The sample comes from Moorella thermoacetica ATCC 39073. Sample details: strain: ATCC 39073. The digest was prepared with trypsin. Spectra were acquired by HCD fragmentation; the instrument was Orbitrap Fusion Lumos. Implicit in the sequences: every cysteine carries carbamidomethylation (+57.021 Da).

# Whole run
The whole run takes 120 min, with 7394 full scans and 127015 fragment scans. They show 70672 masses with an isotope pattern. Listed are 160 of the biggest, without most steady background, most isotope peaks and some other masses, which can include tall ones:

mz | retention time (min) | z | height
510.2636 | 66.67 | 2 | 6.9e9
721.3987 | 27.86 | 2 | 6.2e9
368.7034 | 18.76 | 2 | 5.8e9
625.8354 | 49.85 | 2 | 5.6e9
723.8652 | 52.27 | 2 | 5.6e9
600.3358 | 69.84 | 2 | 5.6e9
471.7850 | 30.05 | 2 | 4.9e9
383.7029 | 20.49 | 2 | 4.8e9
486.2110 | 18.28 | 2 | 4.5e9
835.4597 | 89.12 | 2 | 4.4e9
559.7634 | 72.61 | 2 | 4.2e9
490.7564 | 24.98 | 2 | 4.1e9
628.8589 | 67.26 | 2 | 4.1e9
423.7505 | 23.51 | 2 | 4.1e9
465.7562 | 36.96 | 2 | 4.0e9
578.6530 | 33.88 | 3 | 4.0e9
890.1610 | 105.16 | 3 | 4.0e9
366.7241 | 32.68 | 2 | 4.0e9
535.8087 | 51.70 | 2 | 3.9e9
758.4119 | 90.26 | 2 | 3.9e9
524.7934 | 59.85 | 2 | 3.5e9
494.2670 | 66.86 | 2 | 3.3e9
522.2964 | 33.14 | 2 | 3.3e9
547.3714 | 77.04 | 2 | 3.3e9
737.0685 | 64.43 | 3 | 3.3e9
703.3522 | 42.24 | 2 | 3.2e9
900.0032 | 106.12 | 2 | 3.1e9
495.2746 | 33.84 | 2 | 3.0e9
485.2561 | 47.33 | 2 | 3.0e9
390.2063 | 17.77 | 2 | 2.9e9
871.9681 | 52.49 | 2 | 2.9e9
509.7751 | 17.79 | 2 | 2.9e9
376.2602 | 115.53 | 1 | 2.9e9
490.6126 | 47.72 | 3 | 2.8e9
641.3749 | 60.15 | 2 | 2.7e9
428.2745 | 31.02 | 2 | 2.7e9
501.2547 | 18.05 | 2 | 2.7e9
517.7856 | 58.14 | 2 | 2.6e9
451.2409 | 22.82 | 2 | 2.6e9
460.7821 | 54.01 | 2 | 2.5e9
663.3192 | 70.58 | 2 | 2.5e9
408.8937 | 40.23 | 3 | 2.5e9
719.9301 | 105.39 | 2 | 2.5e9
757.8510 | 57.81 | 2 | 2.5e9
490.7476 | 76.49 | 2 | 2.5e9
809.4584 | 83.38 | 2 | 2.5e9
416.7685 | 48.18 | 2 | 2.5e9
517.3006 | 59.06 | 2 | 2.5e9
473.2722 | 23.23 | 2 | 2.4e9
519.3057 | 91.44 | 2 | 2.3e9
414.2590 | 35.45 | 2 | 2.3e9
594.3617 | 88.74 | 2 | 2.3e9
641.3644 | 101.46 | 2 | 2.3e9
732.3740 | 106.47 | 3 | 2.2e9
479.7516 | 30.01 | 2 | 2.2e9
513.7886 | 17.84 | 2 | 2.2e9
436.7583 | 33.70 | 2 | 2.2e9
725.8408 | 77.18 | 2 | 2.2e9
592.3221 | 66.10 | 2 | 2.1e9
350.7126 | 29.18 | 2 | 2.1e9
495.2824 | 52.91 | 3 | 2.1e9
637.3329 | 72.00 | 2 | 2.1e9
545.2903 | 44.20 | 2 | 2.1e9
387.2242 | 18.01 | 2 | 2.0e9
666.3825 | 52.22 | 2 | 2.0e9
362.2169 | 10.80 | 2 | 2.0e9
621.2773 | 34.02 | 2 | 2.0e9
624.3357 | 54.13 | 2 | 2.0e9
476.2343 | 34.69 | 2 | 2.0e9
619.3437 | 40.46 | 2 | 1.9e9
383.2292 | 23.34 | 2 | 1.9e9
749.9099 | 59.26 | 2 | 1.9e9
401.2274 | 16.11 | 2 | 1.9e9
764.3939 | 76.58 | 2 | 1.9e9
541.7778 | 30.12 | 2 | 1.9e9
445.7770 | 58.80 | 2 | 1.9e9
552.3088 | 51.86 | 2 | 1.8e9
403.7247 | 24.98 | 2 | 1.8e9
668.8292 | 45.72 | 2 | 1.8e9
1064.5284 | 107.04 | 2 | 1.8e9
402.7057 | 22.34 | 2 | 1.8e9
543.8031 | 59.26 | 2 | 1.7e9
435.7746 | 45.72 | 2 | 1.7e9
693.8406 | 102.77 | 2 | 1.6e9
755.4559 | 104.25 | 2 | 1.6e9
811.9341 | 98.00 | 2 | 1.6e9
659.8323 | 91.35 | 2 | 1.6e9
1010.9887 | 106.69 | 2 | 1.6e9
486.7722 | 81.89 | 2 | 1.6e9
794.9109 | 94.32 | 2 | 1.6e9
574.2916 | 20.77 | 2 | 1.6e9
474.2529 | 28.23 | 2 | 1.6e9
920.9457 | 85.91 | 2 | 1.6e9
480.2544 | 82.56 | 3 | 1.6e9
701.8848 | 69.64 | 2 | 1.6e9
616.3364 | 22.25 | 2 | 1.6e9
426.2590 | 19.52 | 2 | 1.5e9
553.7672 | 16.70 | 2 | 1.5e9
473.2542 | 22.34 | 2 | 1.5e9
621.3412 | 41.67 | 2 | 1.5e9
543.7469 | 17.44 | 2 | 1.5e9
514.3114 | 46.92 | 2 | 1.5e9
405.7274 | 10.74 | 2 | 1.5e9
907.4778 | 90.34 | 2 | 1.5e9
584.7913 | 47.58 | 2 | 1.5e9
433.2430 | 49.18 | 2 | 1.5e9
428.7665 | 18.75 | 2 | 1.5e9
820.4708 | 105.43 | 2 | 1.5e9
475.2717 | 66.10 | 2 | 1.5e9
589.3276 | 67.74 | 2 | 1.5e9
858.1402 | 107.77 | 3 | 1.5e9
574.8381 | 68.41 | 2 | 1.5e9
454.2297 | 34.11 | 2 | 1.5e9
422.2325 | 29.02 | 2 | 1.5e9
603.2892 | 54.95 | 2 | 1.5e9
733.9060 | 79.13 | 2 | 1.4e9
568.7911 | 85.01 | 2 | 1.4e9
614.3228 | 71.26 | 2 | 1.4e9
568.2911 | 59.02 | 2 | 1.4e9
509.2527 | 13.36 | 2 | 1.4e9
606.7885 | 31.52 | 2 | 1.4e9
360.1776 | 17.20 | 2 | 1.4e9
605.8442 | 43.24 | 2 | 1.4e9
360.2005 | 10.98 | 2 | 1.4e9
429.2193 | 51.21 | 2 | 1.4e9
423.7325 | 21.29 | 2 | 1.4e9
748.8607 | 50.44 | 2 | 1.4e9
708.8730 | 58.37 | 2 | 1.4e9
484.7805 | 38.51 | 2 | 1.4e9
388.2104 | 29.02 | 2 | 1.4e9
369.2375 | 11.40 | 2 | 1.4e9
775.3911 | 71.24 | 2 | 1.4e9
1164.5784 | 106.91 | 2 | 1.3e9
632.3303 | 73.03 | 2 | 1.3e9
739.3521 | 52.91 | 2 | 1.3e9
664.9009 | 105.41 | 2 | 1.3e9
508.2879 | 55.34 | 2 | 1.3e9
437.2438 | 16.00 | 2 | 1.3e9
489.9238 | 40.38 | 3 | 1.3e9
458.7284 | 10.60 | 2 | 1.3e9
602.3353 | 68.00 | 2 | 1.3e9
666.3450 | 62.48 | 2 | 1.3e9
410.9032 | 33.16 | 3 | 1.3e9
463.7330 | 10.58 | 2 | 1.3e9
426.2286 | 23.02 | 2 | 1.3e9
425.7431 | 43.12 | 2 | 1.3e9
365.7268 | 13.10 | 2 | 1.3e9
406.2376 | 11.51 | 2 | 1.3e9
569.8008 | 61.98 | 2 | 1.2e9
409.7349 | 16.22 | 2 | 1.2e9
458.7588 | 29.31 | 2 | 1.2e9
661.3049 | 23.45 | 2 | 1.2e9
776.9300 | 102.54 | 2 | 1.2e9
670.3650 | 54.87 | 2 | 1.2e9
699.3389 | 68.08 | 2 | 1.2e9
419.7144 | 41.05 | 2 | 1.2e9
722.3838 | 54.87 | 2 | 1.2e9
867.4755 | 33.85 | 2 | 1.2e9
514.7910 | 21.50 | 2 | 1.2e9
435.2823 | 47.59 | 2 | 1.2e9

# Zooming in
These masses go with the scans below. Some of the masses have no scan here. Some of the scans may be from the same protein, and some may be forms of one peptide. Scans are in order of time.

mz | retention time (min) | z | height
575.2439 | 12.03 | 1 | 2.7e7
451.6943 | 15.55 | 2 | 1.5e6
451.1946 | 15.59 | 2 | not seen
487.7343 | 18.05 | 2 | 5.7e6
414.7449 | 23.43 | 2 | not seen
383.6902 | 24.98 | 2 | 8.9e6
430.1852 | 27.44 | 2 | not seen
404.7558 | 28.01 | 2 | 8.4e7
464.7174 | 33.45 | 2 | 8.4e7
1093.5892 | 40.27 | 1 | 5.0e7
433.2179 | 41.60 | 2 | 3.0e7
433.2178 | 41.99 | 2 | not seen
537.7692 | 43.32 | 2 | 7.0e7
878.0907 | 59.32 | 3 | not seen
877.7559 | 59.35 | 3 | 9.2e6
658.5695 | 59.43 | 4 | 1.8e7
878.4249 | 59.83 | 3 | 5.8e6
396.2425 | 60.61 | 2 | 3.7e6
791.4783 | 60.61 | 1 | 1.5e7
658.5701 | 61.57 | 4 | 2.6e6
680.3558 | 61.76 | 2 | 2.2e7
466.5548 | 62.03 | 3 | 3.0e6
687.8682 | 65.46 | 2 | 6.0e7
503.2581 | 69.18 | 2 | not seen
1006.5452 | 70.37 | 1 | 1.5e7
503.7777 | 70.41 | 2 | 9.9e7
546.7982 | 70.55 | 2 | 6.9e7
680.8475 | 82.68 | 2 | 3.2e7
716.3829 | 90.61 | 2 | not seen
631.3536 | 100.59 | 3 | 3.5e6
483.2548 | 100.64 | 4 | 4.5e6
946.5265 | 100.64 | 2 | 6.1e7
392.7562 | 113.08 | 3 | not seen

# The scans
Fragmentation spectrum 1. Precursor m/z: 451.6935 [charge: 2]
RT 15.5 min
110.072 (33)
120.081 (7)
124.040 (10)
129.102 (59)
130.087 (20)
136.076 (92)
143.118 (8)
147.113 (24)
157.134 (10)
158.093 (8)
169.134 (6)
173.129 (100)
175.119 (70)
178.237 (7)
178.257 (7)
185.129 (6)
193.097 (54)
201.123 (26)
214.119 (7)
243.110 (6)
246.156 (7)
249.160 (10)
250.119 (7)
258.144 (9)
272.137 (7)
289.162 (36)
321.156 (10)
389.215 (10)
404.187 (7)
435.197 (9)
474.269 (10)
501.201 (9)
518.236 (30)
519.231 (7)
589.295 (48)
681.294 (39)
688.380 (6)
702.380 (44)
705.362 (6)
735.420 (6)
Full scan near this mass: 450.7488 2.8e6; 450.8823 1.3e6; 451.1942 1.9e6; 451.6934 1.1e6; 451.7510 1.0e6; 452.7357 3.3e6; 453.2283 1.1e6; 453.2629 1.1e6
Matches:
- GYYNDNR via the M+1 peak	high, 99%
From: [SSU ribosomal protein S18P]-alanine acetyltransferase (Moth_2158, Q2RGJ2)
Assignments: Imm-Y at 136.076, y1-NH3 at 158.093, y1 at 175.119, a2 at 193.097, y2-NH3 at 272.137, y2 at 289.162, y3 at 404.187, y4-NH3 at 501.201, y4 at 518.236, y5 at 681.294

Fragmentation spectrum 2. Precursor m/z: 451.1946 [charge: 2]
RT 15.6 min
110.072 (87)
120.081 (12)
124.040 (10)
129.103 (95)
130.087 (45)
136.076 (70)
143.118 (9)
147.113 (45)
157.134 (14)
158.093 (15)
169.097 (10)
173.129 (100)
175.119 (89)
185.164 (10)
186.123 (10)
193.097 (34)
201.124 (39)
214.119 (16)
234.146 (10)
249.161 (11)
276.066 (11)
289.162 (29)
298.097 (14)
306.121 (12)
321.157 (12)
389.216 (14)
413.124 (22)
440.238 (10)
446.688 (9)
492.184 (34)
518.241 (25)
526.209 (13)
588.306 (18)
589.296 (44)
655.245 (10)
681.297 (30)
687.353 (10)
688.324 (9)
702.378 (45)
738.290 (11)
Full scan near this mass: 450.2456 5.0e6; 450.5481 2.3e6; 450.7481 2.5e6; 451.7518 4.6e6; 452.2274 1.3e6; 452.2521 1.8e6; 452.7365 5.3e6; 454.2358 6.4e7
Matches:
- GYYNDNR	medium, 70%
- another sequence or form	very low, 30%
From: [SSU ribosomal protein S18P]-alanine acetyltransferase (Moth_2158, Q2RGJ2), if the peptide is right
Assignments: Imm-Y at 136.076, y1-NH3 at 158.093, y1 at 175.119, a2 at 193.097, y2 at 289.162, y4 at 518.241, y5 at 681.297

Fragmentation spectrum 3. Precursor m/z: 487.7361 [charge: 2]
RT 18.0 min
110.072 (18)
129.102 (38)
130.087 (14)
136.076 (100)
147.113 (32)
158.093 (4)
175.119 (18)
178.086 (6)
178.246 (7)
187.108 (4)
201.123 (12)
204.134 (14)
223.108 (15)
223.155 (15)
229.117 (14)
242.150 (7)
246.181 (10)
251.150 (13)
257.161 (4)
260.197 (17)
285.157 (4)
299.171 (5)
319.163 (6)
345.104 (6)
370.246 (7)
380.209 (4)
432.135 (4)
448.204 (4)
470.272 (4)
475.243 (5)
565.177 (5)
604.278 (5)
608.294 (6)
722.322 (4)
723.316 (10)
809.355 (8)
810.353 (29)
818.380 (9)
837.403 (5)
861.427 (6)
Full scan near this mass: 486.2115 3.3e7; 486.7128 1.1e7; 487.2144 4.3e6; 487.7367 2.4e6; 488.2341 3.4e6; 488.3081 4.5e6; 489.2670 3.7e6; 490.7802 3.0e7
Matches:
- HLFEEN[Deamidated]GK	fairly high, 90%
From: [SSU ribosomal protein S18P]-alanine acetyltransferase (Moth_2158, Q2RGJ2)
Assignments: Imm-H at 110.072, y1-H2O at 129.102, y1-NH3 at 130.087, y1 at 147.113, y2-NH3 at 187.108, y2 at 204.134, a2 at 223.155, b2 at 251.150, y3 at 319.163, b3-H2O at 380.209, y4 at 448.204, y7 at 837.403

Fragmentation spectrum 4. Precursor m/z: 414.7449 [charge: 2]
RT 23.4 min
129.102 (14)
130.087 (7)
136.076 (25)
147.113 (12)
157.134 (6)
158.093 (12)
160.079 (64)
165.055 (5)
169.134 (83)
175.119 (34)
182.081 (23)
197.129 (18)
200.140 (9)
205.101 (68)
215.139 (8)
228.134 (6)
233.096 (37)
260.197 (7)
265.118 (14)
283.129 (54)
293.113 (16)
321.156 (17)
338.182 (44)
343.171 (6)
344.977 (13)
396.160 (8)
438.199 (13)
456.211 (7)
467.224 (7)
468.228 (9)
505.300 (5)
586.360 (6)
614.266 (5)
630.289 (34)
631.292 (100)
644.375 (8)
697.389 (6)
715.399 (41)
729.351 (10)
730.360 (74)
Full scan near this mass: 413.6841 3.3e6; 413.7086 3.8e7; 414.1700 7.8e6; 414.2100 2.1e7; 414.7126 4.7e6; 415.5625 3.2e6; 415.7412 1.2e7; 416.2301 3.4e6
Matches:
- KDPDLLK	low, 55%
- another sequence or form	low, 45%
From: Anti-sigma-I factor RsgI (rsgI, A0A1J5P192, Neomoorella thermoacetica), if the peptide is right
Assignments: y1-H2O at 129.102, y1-NH3 at 130.087, y1 at 147.113, y2 at 260.197, b4-H2O at 438.199, b4 at 456.211

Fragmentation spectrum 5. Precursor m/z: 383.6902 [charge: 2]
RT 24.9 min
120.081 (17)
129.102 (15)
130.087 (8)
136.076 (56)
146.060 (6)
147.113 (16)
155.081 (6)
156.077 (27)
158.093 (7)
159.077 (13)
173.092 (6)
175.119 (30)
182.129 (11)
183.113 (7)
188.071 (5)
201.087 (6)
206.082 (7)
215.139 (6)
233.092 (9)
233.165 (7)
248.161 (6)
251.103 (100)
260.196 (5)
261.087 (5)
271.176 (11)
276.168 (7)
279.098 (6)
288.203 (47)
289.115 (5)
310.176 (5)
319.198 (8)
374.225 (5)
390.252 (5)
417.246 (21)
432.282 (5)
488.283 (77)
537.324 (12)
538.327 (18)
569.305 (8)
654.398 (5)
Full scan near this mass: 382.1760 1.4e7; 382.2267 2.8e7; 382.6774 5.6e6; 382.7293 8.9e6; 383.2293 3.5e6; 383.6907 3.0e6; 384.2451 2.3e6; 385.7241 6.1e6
Matches:
- DYAGVNK	fairly high, 90%
From: 1,3-propanediol dehydrogenase (dhaT, A0AAC9HFY5, Neomoorella thermoacetica)
Assignments: y1-H2O at 129.102, y1-NH3 at 130.087, Imm-Y at 136.076, y1 at 147.113, a2 at 251.103, b2-H2O at 261.087, b2 at 279.098, y4 at 417.246, y5 at 488.283

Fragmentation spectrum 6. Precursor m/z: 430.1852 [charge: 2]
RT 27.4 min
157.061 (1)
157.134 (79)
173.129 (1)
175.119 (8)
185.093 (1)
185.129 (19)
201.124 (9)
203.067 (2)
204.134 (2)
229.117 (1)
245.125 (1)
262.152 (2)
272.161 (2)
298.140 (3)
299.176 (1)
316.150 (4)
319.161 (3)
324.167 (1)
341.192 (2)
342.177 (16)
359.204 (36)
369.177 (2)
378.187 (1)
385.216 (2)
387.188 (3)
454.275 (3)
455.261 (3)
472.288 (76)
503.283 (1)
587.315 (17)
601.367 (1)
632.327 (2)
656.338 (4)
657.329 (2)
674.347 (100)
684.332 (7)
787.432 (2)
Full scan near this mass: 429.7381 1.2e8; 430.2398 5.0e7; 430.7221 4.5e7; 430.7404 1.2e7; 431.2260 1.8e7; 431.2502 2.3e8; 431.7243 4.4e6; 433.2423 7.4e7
Matches: unknown
Seems to contain ions of: ALSDLPSR [z=2] - y1 at 175.119, b2 at 185.129, y2 at 262.152, b3 at 272.161, y3 at 359.204, b4 at 387.188, y4 at 472.288, y5 at 587.315, y6 at 674.347, y7 at 787.432

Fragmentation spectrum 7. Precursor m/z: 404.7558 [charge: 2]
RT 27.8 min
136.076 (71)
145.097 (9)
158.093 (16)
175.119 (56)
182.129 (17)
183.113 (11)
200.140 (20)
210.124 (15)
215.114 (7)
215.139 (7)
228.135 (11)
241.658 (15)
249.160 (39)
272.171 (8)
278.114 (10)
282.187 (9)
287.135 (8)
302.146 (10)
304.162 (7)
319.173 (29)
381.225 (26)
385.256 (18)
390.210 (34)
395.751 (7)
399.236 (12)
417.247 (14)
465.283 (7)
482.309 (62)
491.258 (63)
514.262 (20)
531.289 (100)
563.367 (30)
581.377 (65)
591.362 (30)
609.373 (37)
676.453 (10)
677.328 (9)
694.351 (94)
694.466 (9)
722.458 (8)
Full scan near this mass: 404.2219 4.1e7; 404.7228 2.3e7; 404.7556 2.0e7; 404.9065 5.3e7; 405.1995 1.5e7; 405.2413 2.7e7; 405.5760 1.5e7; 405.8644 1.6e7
Matches:
- QVVPPLR	fairly high, 95%
From: inorganic diphosphatase (Moth_2414, Q2RFU3)
Assignments: y1-NH3 at 158.093, y1 at 175.119, a2 at 200.140, b2-H2O at 210.124, b2 at 228.135, y4²⁺ at 241.658, y3 at 385.256, parent-H2O²⁺ at 395.751, y4-NH3 at 465.283, y4 at 482.309, y5 at 581.377
Probably mixed in: EIRPIITASGR [z=3] - y3 at 319.173, y4 at 390.210, b3 at 399.236, y5 at 491.258, b5 at 609.373, b6 at 722.458

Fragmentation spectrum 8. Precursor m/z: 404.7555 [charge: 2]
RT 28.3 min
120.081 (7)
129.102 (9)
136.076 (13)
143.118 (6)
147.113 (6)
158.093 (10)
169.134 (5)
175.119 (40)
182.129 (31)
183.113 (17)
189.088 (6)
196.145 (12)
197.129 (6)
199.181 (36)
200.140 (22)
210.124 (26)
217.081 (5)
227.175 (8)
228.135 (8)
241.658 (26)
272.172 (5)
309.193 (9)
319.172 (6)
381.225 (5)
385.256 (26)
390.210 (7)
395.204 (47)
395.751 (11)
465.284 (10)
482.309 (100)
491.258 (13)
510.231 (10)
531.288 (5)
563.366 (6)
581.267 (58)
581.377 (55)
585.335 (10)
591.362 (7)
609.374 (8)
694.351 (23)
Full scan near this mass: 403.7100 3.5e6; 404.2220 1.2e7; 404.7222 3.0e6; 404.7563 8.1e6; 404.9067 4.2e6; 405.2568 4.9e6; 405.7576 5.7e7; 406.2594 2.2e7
Same precursor as scan 7 and at about the same time. Recurring here: scan 7's b2, y1, y3, y4, y4²⁺ and y5.
Matches:
- QVVPPLR	high, 98%
From: inorganic diphosphatase (Moth_2414, Q2RFU3)
Assignments: y1-NH3 at 158.093, internal-VP-CO at 169.134, y1 at 175.119, internal-VP at 197.129, a2 at 200.140, b2-H2O at 210.124, b2 at 228.135, y4²⁺ at 241.658, b3-H2O at 309.193, y3 at 385.256, parent-H2O²⁺ at 395.751, y4-NH3 at 465.284, y4 at 482.309, y5 at 581.377
Probably mixed in: EIRPIITASGR [z=3] - y3 at 319.172, y4 at 390.210, y5 at 491.258, b5 at 609.374

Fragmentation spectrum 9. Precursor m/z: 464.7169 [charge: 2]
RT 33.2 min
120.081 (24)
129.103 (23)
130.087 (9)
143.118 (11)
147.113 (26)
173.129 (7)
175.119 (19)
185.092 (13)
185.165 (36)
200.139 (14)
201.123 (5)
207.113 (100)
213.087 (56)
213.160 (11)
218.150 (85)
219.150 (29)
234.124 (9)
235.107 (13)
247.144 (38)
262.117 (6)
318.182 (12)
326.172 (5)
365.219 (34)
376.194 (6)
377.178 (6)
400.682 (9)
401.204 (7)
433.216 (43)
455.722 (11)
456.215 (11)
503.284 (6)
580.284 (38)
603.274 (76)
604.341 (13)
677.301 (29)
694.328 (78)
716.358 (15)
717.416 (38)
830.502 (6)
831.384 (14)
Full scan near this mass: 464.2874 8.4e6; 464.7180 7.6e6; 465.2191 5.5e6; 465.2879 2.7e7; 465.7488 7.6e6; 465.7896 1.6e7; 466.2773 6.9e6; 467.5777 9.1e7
Matches:
- SFNFGSNR	high, 99%
From: inorganic diphosphatase (Moth_2414, Q2RFU3)
Assignments: Imm-F at 120.081, y1 at 175.119, a2 at 207.113, b2 at 235.107, y3 at 376.194, y4 at 433.216, y5 at 580.284, y6-NH3 at 677.301, y6 at 694.328

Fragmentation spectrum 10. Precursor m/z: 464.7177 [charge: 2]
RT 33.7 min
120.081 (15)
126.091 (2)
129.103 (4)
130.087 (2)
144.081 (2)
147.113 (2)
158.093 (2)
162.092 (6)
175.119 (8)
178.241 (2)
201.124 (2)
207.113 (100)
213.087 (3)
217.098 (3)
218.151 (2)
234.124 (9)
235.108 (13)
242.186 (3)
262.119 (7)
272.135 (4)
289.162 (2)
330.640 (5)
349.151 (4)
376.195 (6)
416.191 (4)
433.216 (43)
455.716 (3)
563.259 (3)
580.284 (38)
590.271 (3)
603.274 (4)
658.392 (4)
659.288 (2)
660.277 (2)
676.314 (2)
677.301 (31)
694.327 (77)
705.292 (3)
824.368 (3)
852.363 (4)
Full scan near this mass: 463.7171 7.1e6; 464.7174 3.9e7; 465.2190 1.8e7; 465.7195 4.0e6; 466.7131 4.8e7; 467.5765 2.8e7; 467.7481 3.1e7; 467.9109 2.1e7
The same precursor as scan 9 and at about the same time. Shared peaks include that scan's b2, y1, y3, y4, y5 and y6.
Matches:
- SFNFGSNR	high, 99%
From: inorganic diphosphatase (Moth_2414, Q2RFU3)
Assignments: Imm-F at 120.081, y1-NH3 at 158.093, y1 at 175.119, a2 at 207.113, b2-H2O at 217.098, internal-FN-CO at 234.124, b2 at 235.108, internal-FN at 262.119, y2-NH3 at 272.135, y2 at 289.162, b3 at 349.151, y3 at 376.195, y4-NH3 at 416.191, y4 at 433.216, parent-H2O²⁺ at 455.716, y5-NH3 at 563.259, y5 at 580.284, y6-H2O at 676.314, y6-NH3 at 677.301, y6 at 694.327, y7-NH3 at 824.368

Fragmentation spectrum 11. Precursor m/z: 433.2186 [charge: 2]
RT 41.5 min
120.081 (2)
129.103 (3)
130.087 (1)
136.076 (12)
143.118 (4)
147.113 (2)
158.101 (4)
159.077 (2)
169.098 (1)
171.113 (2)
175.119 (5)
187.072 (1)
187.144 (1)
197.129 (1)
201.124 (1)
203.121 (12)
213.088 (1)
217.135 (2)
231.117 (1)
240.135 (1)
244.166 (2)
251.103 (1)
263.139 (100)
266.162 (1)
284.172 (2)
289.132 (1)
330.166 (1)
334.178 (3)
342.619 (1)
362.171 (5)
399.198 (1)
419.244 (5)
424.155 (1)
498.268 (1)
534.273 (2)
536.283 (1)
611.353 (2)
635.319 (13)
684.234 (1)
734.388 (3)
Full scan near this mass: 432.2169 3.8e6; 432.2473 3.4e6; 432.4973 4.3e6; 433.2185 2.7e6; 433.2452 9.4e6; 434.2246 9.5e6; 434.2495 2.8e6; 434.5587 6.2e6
Matches:
- MVTDLMR	high, 99%
From: inorganic diphosphatase (Moth_2414, Q2RFU3)
Assignments: y1 at 175.119, a2 at 203.121, b2 at 231.117, y2-NH3 at 289.132, internal-TDL at 330.166, y3 at 419.244, y4 at 534.273, y5 at 635.319, y6 at 734.388

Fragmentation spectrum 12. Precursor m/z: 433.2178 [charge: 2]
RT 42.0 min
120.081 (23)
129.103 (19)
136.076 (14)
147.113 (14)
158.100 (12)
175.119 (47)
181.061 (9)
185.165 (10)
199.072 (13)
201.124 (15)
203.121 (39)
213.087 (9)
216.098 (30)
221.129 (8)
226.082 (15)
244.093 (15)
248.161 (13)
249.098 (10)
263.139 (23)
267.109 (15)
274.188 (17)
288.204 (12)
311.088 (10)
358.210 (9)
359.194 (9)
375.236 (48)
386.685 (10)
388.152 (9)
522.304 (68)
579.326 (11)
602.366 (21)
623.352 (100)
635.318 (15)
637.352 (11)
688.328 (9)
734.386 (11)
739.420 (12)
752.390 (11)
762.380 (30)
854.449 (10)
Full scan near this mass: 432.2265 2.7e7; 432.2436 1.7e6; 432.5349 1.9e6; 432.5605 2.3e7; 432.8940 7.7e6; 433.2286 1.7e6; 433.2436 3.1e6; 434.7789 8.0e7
Same precursor as scan 11. Recurring here: that scan's y1, y5 and y6.
Matches:
- MVTDLMR	low, 60%
- another sequence or form	low, 40%
From: inorganic diphosphatase (Moth_2414, Q2RFU3), if the peptide is right
Assignments: y1 at 175.119, a2 at 203.121, y5 at 635.318, y6 at 734.386

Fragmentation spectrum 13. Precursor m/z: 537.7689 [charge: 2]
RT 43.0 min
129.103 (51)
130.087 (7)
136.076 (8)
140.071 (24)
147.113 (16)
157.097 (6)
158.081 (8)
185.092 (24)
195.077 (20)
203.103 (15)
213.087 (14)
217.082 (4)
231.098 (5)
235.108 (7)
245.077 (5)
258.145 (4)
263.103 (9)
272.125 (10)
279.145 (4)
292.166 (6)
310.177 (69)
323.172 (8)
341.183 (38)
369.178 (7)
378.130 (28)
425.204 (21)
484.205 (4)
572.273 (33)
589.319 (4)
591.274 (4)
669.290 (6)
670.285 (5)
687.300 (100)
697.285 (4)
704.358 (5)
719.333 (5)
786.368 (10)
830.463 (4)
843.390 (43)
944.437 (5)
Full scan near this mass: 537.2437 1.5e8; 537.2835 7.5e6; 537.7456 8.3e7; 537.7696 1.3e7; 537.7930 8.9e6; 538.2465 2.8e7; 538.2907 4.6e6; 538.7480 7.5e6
Matches:
- DELQAELEK	fairly high, 90%
From: inorganic diphosphatase (Moth_2414, Q2RFU3)
Assignments: y1-H2O at 129.103, y1-NH3 at 130.087, y1 at 147.113, a2 at 217.082, b2 at 245.077, y2-H2O at 258.145, y5 at 589.319, y7 at 830.463
Probably mixed in: ETGVDFDYK [z=2] - b2 at 231.098, y2 at 310.177, y3 at 425.204, y4 at 572.273, y5 at 687.300, y6 at 786.368, y7 at 843.390, y8 at 944.437

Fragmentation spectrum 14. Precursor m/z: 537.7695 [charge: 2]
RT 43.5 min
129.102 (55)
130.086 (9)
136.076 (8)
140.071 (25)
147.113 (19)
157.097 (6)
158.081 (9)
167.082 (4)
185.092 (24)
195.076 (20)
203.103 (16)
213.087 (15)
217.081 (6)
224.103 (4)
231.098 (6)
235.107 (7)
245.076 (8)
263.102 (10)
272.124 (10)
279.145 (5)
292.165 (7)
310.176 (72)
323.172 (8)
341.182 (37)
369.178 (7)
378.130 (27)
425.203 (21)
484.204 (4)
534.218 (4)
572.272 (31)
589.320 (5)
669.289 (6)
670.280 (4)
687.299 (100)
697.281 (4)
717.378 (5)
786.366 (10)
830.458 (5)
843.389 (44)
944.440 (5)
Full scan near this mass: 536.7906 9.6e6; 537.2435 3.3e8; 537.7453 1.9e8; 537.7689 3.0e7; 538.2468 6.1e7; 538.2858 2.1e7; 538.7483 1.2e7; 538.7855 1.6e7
Same precursor as scan 13. Shared peaks include scan 13's b2, y1, y5 and y7.
Matches:
- DELQAELEK	fairly high, 90%
From: inorganic diphosphatase (Moth_2414, Q2RFU3)
Assignments: y1-H2O at 129.102, y1-NH3 at 130.086, y1 at 147.113, a2 at 217.081, b2 at 245.076, y5 at 589.320, y6 at 717.378, y7 at 830.458
Probably mixed in: ETGVDFDYK [z=2] - b2 at 231.098, y2 at 310.176, y3 at 425.203, y4 at 572.272, y5 at 687.299, y6 at 786.366, y7 at 843.389, y8 at 944.440

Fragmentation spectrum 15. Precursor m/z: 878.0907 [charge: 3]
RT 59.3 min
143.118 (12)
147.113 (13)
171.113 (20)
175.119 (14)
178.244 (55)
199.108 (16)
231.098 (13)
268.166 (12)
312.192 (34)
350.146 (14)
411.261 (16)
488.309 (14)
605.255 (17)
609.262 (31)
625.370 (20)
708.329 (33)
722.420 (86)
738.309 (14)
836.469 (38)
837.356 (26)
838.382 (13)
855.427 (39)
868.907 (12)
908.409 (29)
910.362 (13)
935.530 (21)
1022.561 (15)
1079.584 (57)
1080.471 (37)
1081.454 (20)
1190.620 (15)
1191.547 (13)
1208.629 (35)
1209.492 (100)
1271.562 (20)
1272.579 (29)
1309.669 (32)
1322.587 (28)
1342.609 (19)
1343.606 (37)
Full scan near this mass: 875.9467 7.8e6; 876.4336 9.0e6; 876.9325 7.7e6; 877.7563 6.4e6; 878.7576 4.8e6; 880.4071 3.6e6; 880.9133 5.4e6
Matches:
- VAEGDHVEAGDELTEGSVNPHDLLK via the M+1 peak	high, 99%
From: DNA-directed RNA polymerase subunit beta' (rpoC, A0A1D7XEX4, Neomoorella thermoacetica)
Assignments: a2 at 143.118, y1 at 147.113, b2 at 171.113, internal-TE at 231.098, internal-PHD at 350.146, y4 at 488.309, b12²⁺ at 605.255, b6 at 609.262, y5 at 625.370, b7 at 708.329, y6 at 722.420, y7 at 836.469, b9 at 908.409, y8 at 935.530, y9 at 1022.561, y10 at 1079.584, b11 at 1080.471, y11-H2O at 1190.620, y11 at 1208.629, b12 at 1209.492, y12 at 1309.669, b13 at 1322.587

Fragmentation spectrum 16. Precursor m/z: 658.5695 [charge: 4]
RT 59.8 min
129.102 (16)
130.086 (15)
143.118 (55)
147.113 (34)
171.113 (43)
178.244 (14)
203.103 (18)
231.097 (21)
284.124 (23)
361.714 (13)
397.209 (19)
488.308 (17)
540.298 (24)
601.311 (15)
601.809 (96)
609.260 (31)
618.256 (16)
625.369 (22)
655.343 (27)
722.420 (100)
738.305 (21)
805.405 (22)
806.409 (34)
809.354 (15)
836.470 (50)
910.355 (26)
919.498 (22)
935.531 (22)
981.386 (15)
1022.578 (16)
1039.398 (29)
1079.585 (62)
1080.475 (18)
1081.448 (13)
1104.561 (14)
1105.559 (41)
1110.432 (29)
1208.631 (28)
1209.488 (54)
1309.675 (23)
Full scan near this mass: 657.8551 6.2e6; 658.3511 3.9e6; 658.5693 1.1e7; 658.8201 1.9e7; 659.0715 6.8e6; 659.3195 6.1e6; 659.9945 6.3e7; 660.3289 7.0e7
Matches:
- VAEGDHVEAGDELTEGSVNPHDLLK	high, 99%
From: DNA-directed RNA polymerase subunit beta' (rpoC, A0A1D7XEX4, Neomoorella thermoacetica)
Assignments: y1-H2O at 129.102, y1-NH3 at 130.086, a2 at 143.118, y1 at 147.113, b2 at 171.113, internal-TE-CO at 203.103, internal-TE at 231.097, y6²⁺ at 361.714, y4 at 488.308, y10²⁺ at 540.298, b6 at 609.260, y5 at 625.369, y12²⁺ at 655.343, y6 at 722.420, y7 at 836.470, y8 at 935.531, y10 at 1079.585, y11 at 1208.631, y12 at 1309.675

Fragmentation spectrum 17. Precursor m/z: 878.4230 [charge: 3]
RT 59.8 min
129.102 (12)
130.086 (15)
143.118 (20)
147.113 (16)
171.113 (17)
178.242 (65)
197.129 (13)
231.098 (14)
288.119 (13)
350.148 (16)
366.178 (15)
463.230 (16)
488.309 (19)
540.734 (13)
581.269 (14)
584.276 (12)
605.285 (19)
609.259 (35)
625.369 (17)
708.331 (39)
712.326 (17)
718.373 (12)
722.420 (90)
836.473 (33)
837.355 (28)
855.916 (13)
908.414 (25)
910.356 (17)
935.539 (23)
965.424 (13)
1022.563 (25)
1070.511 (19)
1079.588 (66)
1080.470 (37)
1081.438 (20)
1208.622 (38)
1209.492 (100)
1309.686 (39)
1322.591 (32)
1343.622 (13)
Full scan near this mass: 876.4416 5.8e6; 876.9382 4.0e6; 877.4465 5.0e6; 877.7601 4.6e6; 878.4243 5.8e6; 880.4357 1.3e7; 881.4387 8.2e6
Matches:
- VAEGDHVEAGDELTEGSVNPHDLLK via the M+2 peak	high, 99%
From: DNA-directed RNA polymerase subunit beta' (rpoC, A0A1D7XEX4, Neomoorella thermoacetica)
Assignments: y1-H2O at 129.102, y1-NH3 at 130.086, a2 at 143.118, y1 at 147.113, b2 at 171.113, internal-TE at 231.098, internal-TEG at 288.119, internal-PHD at 350.148, internal-HVE at 366.178, internal-PHDL at 463.230, y4 at 488.309, b11²⁺ at 540.734, a6 at 581.269, b6 at 609.259, y5 at 625.369, b7 at 708.331, b14²⁺ at 712.326, y6 at 722.420, y7 at 836.473, b9 at 908.414, y8 at 935.539, b10 at 965.424, y9 at 1022.563, y10 at 1079.588, b11 at 1080.470, y11 at 1208.622, b12 at 1209.492, y12 at 1309.686, b13 at 1322.591

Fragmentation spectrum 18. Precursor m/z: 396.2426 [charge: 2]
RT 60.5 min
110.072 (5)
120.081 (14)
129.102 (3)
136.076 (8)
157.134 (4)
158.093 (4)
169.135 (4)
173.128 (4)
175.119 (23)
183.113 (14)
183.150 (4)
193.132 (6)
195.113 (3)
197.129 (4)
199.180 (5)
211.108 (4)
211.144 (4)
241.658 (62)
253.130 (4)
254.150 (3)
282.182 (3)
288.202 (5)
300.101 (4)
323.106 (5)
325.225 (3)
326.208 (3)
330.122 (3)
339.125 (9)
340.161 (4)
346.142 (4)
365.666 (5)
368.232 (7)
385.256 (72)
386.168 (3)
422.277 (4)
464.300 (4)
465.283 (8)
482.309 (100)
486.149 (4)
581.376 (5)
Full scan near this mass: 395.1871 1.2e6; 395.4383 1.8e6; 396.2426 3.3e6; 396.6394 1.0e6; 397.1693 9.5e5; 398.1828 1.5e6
Relative to scan 8, the neutral mass is about 17.03 Da lighter. The peaks in common include scan 8's y1, y3, y4, y4²⁺ and y5. Moved by the same mass: scan 8's b2 to 211.108.
Matches:
- [Gln->pyro-Glu]-QVVPPLR	high, 99%
From: inorganic diphosphatase (Moth_2414, Q2RFU3)
Assignments: y1-NH3 at 158.093, internal-VP-CO at 169.135, y1 at 175.119, a2 at 183.113, internal-PL-CO at 183.150, internal-PP at 195.113, internal-VP at 197.129, b2 at 211.108, internal-PL at 211.144, y4²⁺ at 241.658, a3 at 282.182, y2 at 288.202, y3-NH3 at 368.232, y3 at 385.256, y4-H2O at 464.300, y4-NH3 at 465.283, y4 at 482.309, y5 at 581.376

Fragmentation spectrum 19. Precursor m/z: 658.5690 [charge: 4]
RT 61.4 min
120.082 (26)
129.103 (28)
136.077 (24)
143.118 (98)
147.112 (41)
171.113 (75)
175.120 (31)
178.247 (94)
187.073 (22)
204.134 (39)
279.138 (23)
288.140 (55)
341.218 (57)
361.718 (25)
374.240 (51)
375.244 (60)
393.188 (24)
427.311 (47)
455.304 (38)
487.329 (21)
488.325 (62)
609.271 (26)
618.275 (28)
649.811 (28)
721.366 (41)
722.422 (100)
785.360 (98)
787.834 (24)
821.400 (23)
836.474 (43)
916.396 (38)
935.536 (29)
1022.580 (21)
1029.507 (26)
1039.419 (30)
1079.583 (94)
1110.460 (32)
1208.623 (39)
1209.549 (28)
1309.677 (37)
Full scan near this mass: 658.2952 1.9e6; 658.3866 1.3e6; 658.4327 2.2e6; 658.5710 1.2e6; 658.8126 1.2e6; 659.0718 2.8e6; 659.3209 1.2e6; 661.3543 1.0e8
The same precursor as scan 16, but 2 min later. Shared peaks include that scan's y1, y6, y6²⁺, y7, y8, y10, y11 and y12.
Matches:
- VAEGDHVEAGDELTEGSVNPHDLLK	fairly high, 90%
From: DNA-directed RNA polymerase subunit beta' (rpoC, A0A1D7XEX4, Neomoorella thermoacetica)
Assignments: y1-H2O at 129.103, a2 at 143.118, y1 at 147.112, b2 at 171.113, y6²⁺ at 361.718, b6 at 609.271, y6 at 722.422, y7 at 836.474, y8 at 935.536, y9 at 1022.580, y10 at 1079.583, y11 at 1208.623, y12 at 1309.677

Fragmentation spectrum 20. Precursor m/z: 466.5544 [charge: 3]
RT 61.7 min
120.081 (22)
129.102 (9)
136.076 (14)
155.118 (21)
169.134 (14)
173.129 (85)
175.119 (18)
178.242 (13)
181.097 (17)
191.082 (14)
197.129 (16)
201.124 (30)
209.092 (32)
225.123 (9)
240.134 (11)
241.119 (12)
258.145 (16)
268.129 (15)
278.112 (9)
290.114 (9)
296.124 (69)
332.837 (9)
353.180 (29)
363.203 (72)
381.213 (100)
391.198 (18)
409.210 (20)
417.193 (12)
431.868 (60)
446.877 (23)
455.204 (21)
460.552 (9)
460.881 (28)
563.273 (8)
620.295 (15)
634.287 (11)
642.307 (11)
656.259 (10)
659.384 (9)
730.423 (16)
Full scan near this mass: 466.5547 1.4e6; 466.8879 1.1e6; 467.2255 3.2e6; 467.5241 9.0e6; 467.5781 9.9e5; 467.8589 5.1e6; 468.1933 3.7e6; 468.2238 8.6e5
Matches: unidentified

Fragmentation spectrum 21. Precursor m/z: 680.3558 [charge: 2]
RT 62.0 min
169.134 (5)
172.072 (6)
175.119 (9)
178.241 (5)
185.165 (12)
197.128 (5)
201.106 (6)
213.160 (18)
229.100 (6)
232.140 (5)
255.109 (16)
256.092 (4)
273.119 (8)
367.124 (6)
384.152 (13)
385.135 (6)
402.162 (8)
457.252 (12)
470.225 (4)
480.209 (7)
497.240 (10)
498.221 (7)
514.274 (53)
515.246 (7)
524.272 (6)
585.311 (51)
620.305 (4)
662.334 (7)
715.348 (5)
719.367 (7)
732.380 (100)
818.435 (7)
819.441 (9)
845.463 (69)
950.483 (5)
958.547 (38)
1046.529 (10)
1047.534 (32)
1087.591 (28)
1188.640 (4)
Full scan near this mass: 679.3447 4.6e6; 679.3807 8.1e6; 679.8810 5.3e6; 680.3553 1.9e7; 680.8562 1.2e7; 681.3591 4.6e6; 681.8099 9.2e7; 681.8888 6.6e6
Matches:
- NGTELLFAGPQGR	high, 99%
From: inorganic diphosphatase (Moth_2414, Q2RFU3)
Assignments: b2 at 172.072, y1 at 175.119, y2 at 232.140, b3-H2O at 255.109, b3-NH3 at 256.092, b3 at 273.119, b4-H2O at 384.152, b4-NH3 at 385.135, b4 at 402.162, y4 at 457.252, b5-H2O at 497.240, b5-NH3 at 498.221, y5 at 514.274, b5 at 515.246, y6 at 585.311, y7-NH3 at 715.348, y7 at 732.380, y8 at 845.463, y9 at 958.547, y10 at 1087.591, y11 at 1188.640

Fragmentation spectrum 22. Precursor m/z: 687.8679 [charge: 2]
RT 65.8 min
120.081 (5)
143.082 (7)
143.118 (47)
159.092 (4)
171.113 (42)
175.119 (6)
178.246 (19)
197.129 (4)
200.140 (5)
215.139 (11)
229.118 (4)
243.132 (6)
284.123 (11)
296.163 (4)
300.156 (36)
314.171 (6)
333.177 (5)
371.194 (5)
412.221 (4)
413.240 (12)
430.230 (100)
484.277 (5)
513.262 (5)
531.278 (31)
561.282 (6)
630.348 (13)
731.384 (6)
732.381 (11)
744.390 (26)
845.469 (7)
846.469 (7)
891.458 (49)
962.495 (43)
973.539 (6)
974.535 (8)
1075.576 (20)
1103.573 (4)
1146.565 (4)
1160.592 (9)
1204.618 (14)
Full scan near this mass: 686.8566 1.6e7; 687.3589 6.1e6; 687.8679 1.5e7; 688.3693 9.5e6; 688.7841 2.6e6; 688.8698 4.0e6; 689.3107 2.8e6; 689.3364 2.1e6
Matches:
- AVELAFNVTPGEK	high, 99%
From: inorganic diphosphatase (Moth_2414, Q2RFU3)
Assignments: Imm-F at 120.081, a2 at 143.118, b2 at 171.113, internal-EL-CO at 215.139, internal-VE at 229.118, internal-EL at 243.132, internal-PGE at 284.123, internal-ELA-H2O at 296.163, b3 at 300.156, internal-ELA at 314.171, y3 at 333.177, y4-H2O at 412.221, b4 at 413.240, y4 at 430.230, b5 at 484.277, y5-H2O at 513.262, y5 at 531.278, y6 at 630.348, y7 at 744.390, y8 at 891.458, y9 at 962.495, y10 at 1075.576, y11 at 1204.618

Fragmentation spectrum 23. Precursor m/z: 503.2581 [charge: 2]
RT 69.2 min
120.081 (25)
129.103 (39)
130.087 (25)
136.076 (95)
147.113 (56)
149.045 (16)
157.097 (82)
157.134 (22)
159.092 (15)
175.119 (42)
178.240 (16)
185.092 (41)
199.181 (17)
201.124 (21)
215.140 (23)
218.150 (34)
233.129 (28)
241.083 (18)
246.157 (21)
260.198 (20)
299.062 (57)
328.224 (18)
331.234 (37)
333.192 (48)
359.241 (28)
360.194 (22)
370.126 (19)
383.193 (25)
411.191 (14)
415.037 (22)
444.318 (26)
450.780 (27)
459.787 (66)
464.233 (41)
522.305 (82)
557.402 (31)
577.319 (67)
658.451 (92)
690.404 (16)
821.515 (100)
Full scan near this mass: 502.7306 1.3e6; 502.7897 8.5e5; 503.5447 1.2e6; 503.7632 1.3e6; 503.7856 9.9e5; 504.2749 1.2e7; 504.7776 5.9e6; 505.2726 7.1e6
Matches:
- EDAIIMWK	high, 99%
From: [SSU ribosomal protein S18P]-alanine acetyltransferase (Moth_2158, Q2RGJ2)
Assignments: y1-H2O at 129.103, y1-NH3 at 130.087, y1 at 147.113, Imm-W at 159.092, y2 at 333.192, b4-H2O at 411.191, y3 at 464.233, y4 at 577.319, y5 at 690.404

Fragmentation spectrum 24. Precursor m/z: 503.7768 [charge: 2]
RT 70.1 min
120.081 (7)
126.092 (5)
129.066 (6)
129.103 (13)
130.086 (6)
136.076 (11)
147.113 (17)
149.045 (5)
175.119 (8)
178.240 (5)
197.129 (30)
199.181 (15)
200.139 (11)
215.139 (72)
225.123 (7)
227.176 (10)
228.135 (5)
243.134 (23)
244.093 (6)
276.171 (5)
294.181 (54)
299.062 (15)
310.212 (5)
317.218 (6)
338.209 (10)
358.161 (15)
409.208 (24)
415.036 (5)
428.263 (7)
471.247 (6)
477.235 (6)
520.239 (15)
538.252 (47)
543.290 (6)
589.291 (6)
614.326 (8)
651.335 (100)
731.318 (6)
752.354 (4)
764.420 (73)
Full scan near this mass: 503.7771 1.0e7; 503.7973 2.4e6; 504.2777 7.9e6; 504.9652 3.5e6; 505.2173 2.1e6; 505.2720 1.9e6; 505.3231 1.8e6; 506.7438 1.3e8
Matches:
- EIILEDFK	high, 99%
From: inorganic diphosphatase (Moth_2414, Q2RFU3)
Assignments: Imm-F at 120.081, y1-H2O at 129.103, y1-NH3 at 130.086, y1 at 147.113, internal-II-CO at 199.181, a2 at 215.139, b2-H2O at 225.123, internal-II at 227.176, b2 at 243.134, y2-H2O at 276.171, y2 at 294.181, b3-H2O at 338.209, internal-LED at 358.161, y3 at 409.208, internal-ILED at 471.247, y4-H2O at 520.239, y4 at 538.252, y5 at 651.335, y6 at 764.420

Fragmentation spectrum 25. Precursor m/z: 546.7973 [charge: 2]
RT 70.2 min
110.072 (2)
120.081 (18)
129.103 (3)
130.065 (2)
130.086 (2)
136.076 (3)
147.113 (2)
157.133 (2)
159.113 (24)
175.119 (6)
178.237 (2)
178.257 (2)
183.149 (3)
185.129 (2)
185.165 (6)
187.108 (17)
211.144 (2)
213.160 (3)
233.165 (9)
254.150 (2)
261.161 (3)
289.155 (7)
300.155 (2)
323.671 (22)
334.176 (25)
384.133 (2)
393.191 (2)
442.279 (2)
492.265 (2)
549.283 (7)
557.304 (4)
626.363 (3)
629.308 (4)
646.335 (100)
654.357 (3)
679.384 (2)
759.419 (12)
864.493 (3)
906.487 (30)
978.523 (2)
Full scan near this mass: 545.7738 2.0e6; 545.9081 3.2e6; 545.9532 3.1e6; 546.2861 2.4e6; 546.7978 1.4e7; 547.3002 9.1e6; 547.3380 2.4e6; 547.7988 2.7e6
Matches:
- SVFLPGVMSR	high, 99%
From: inorganic diphosphatase (Moth_2414, Q2RFU3)
Assignments: Imm-F at 120.081, a2 at 159.113, y1 at 175.119, internal-LP-CO at 183.149, b2 at 187.108, internal-LP at 211.144, internal-FL-CO at 233.165, internal-PGV at 254.150, internal-FL at 261.161, y6²⁺ at 323.671, b3 at 334.176, y3 at 393.191, y4 at 492.265, y5 at 549.283, y6-NH3 at 629.308, y6 at 646.335, y7 at 759.419, y8 at 906.487

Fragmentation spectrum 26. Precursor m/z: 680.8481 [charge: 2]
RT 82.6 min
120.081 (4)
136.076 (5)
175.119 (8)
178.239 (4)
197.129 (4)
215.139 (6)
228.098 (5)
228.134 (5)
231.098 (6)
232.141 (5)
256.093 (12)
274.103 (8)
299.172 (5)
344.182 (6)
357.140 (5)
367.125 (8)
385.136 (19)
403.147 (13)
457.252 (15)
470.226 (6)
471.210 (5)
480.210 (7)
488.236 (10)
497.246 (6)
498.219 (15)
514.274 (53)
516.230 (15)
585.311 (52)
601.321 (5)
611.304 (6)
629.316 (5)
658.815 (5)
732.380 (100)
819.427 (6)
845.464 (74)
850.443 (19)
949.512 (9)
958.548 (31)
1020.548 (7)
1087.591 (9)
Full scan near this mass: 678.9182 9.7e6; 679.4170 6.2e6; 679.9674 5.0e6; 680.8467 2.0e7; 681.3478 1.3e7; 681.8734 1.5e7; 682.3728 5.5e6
Against scan 21, the neutral mass is about 0.98 Da heavier. Recurring here: that scan's y2, y4, y5, y6, y7, y8, y9 and y10. Moved by the same mass: that scan's b3 to 274.103, b4 to 403.147, b5 to 516.230.
Matches:
- N[Deamidated]GTELLFAGPQGR	high, 99%
From: inorganic diphosphatase (Moth_2414, Q2RFU3)
Assignments: Imm-F at 120.081, y1 at 175.119, internal-TE at 231.098, y2 at 232.141, b3-H2O at 256.093, b3 at 274.103, internal-TEL at 344.182, b4-H2O at 385.136, b4 at 403.147, y4 at 457.252, a5 at 488.236, y5-NH3 at 497.246, b5-H2O at 498.219, y5 at 514.274, b5 at 516.230, y6 at 585.311, a6 at 601.321, b6-H2O at 611.304, b6 at 629.316, y7 at 732.380, y8 at 845.464, y9 at 958.548, y10 at 1087.591

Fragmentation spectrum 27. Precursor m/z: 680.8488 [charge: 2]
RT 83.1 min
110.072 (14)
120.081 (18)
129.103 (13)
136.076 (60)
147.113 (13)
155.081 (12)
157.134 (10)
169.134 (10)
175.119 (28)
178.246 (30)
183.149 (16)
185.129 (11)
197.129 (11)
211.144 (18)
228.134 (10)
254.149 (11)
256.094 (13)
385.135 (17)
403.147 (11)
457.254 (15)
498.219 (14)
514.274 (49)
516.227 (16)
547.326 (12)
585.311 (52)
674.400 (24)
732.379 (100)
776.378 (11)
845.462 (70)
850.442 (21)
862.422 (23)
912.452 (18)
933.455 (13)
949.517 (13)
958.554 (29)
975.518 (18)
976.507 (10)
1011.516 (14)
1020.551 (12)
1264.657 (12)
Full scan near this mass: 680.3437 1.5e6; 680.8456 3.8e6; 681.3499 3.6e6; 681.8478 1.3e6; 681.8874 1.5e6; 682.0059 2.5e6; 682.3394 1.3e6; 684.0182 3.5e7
The same precursor as scan 26. Shared peaks include that scan's b5, y1, y4, y5, y6, y7, y8 and y9.
Matches:
- N[Deamidated]GTELLFAGPQGR	high, 99%
From: inorganic diphosphatase (Moth_2414, Q2RFU3)
Assignments: Imm-F at 120.081, internal-GP at 155.081, y1 at 175.119, b3-H2O at 256.094, b4-H2O at 385.135, b4 at 403.147, y4 at 457.254, b5-H2O at 498.219, y5 at 514.274, b5 at 516.227, y6 at 585.311, y7 at 732.379, b7 at 776.378, y8 at 845.462, y9 at 958.554

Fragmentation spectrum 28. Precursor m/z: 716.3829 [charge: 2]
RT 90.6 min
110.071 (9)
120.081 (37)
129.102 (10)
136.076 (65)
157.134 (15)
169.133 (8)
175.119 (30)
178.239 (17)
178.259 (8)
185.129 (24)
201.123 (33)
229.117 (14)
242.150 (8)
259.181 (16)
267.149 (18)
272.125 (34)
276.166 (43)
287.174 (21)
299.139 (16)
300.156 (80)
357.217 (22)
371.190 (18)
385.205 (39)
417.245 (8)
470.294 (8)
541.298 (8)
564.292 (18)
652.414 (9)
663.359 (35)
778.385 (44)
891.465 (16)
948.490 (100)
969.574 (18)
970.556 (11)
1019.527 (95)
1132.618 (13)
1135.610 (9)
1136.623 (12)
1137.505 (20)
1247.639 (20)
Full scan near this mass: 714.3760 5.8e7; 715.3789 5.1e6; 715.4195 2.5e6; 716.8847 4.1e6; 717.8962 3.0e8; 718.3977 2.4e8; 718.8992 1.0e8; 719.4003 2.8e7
Matches:
- LADIAGLDVANFGR	high, 99%
From: inorganic diphosphatase (Moth_2414, Q2RFU3)
Assignments: Imm-F at 120.081, a2 at 157.134, y1 at 175.119, b2 at 185.129, internal-DI-CO at 201.123, internal-DI at 229.117, internal-IAG at 242.150, b3 at 300.156, b6 at 541.298, y5 at 564.292, y6 at 663.359, y7 at 778.385, y8 at 891.465, y9 at 948.490, y10 at 1019.527, y11 at 1132.618, y12 at 1247.639

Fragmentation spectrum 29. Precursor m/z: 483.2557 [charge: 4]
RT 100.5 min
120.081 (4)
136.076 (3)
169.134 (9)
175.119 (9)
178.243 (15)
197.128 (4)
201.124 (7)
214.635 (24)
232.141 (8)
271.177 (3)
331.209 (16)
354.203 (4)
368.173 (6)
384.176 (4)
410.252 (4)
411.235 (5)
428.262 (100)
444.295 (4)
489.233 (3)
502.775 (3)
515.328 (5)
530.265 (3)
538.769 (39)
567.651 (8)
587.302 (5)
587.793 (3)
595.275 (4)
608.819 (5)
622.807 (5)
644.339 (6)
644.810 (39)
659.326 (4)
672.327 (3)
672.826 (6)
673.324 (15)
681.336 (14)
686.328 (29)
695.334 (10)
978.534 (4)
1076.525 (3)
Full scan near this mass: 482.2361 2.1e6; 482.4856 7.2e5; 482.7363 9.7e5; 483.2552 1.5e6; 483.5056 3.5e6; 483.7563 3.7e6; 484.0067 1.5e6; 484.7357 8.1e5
Matches:
- VGIGQIEIIDPDTLPVGR and a calcium ion in place of two protons (+37.947 Da), position not fixed by the fragments	low, 40%
- another sequence or form	low, 60%
From: inorganic diphosphatase (Moth_2414, Q2RFU3), if the peptide is right
Assignments: internal-PV-CO at 169.134, y1 at 175.119, internal-PV at 197.128, y4²⁺ at 214.635, y2 at 232.141, y5²⁺ at 271.177, y3 at 331.209, y4-H2O at 410.252, y4-NH3 at 411.235, y4 at 428.262, y12-H2O²⁺ at 672.826, y12-NH3²⁺ at 673.324, b10 at 1076.525

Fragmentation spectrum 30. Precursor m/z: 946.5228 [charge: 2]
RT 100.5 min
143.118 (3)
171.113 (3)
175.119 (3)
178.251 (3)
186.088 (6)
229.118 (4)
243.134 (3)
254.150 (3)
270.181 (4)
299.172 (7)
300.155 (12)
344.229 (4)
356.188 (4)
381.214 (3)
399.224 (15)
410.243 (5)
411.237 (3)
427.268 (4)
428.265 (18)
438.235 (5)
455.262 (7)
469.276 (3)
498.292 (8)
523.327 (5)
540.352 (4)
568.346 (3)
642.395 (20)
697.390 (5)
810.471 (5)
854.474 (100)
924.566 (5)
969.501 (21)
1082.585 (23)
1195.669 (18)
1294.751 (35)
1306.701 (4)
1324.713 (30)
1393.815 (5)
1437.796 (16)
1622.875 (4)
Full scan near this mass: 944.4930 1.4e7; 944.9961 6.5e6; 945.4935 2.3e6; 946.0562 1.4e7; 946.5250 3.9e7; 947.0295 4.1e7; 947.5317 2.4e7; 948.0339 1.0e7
Matches:
- VGIGQIEIIDPDTLPVGR	fairly high, 90%
From: inorganic diphosphatase (Moth_2414, Q2RFU3)
Assignments: internal-GI-CO at 143.118, internal-GI at 171.113, y1 at 175.119, internal-GQ at 186.088, internal-ID at 229.118, internal-IE at 243.134, internal-PVG at 254.150, b3 at 270.181, internal-IGQ at 299.172, y4-NH3 at 411.237, a5 at 427.268, y4 at 428.265, b5-NH3 at 438.235, b5 at 455.262, a6 at 540.352, b6 at 568.346, y6 at 642.395, b7 at 697.390, b8 at 810.471, y8 at 854.474, y9 at 969.501, y10 at 1082.585, y11 at 1195.669, y12-H2O at 1306.701, y12 at 1324.713, y13 at 1437.796, y15 at 1622.875

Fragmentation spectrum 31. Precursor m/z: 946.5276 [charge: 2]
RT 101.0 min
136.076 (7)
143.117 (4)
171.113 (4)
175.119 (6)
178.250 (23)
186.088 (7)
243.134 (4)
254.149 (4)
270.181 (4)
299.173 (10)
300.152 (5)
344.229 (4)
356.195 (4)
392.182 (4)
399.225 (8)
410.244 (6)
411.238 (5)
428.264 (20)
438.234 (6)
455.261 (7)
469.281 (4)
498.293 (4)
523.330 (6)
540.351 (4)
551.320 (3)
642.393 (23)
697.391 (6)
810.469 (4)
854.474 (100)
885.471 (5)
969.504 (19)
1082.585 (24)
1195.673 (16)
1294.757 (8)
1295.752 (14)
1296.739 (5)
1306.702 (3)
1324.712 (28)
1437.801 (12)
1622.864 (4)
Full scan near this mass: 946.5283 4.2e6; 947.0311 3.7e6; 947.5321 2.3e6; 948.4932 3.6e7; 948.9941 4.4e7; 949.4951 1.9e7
Same precursor as scan 30. Shared peaks include scan 30's y6, y8, y9, y10, y11, y12, y13 and y15.
Matches:
- VGIGQIEIIDPDTLPVGR	high, 99%
From: inorganic diphosphatase (Moth_2414, Q2RFU3)
Assignments: internal-GI-CO at 143.117, internal-GI at 171.113, y1 at 175.119, internal-GQ at 186.088, internal-IE at 243.134, internal-PVG at 254.149, b3 at 270.181, internal-IGQ at 299.173, internal-GIGQ at 356.195, y4-NH3 at 411.238, y4 at 428.264, b5-NH3 at 438.234, b5 at 455.261, b6-NH3 at 551.320, y6 at 642.393, b7 at 697.391, b8 at 810.469, y8 at 854.474, y9 at 969.504, y10 at 1082.585, y11 at 1195.673, y12-H2O at 1306.702, y12 at 1324.712, y13 at 1437.801, y15 at 1622.864

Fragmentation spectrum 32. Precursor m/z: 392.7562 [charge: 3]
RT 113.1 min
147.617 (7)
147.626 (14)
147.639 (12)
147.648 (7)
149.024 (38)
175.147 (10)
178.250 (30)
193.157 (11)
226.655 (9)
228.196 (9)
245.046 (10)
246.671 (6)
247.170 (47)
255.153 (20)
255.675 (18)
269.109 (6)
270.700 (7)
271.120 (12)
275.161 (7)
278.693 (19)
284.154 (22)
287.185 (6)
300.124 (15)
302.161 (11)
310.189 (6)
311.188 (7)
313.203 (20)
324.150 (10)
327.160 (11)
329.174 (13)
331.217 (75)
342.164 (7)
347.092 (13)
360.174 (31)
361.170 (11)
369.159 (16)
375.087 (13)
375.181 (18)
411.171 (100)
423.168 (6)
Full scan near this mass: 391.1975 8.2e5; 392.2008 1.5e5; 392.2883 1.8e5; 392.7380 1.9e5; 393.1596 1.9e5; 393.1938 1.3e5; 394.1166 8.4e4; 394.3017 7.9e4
Matches: unassigned

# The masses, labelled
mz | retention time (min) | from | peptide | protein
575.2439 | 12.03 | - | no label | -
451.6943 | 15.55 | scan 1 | GYYNDNR via the M+1 peak | [SSU ribosomal protein S18P]-alanine acetyltransferase (Q2RGJ2)
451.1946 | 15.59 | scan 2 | GYYNDNR (uncertain) | [SSU ribosomal protein S18P]-alanine acetyltransferase (Q2RGJ2), if the peptide is right
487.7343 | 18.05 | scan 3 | HLFEEN[Deamidated]GK | [SSU ribosomal protein S18P]-alanine acetyltransferase (Q2RGJ2)
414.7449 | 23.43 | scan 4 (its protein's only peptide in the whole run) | KDPDLLK (uncertain) | rsgI, if the peptide is right (rests on one peptide)
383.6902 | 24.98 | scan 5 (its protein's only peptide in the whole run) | DYAGVNK | dhaT (rests on one peptide)
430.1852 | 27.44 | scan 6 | no label | -
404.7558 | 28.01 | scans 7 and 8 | QVVPPLR | inorganic diphosphatase (Q2RFU3)
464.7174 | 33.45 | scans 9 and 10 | SFNFGSNR | inorganic diphosphatase (Q2RFU3)
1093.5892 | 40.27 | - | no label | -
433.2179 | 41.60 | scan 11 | MVTDLMR | inorganic diphosphatase (Q2RFU3)
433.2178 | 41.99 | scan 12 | MVTDLMR (uncertain) | inorganic diphosphatase (Q2RFU3), if the peptide is right
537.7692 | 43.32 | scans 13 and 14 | DELQAELEK | inorganic diphosphatase (Q2RFU3)
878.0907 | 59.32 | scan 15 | VAEGDHVEAGDELTEGSVNPHDLLK via the M+1 peak | rpoC
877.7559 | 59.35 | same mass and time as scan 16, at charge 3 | VAEGDHVEAGDELTEGSVNPHDLLK | rpoC
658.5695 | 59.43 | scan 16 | VAEGDHVEAGDELTEGSVNPHDLLK | rpoC
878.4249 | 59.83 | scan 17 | VAEGDHVEAGDELTEGSVNPHDLLK via the M+2 peak | rpoC
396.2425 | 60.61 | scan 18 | [Gln->pyro-Glu]-QVVPPLR | inorganic diphosphatase (Q2RFU3)
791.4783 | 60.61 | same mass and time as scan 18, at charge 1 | [Gln->pyro-Glu]-QVVPPLR | inorganic diphosphatase (Q2RFU3)
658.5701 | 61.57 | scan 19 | VAEGDHVEAGDELTEGSVNPHDLLK | rpoC
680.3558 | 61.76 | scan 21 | NGTELLFAGPQGR | inorganic diphosphatase (Q2RFU3)
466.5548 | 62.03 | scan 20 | no label | -
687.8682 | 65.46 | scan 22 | AVELAFNVTPGEK | inorganic diphosphatase (Q2RFU3)
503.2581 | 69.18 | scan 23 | EDAIIMWK | [SSU ribosomal protein S18P]-alanine acetyltransferase (Q2RGJ2)
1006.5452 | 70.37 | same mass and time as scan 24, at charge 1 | EIILEDFK | inorganic diphosphatase (Q2RFU3)
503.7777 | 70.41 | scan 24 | EIILEDFK | inorganic diphosphatase (Q2RFU3)
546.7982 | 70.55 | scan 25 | SVFLPGVMSR | inorganic diphosphatase (Q2RFU3)
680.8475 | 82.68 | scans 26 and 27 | N[Deamidated]GTELLFAGPQGR | inorganic diphosphatase (Q2RFU3)
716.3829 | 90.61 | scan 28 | LADIAGLDVANFGR | inorganic diphosphatase (Q2RFU3)
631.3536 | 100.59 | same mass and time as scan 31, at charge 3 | VGIGQIEIIDPDTLPVGR | inorganic diphosphatase (Q2RFU3)
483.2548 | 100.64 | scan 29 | VGIGQIEIIDPDTLPVGR plus a calcium ion in place of two protons (+37.947 Da), site not determined (only a guess) | inorganic diphosphatase (Q2RFU3), if the peptide is right
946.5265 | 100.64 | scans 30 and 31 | VGIGQIEIIDPDTLPVGR | inorganic diphosphatase (Q2RFU3)
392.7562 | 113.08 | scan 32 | no label | -

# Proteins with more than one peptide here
- Scans 1, 3 and 23: 3 peptides of [SSU ribosomal protein S18P]-alanine acetyltransferase (Moth_2158, Q2RGJ2). These scans cover residues 131-153 of its 168 residues. Scan 2 may belong here too.
- Scans 7, 8, 9, 10, 11, 13, 14, 18, 21, 22, 24, 25, 26, 27, 28, 30 and 31: 10 peptides of inorganic diphosphatase (Moth_2414, Q2RFU3). These scans cover residues 296-309, 325-367, 380-422 and 425-431 of its 436 residues. Scans 12 and 29 may belong here too.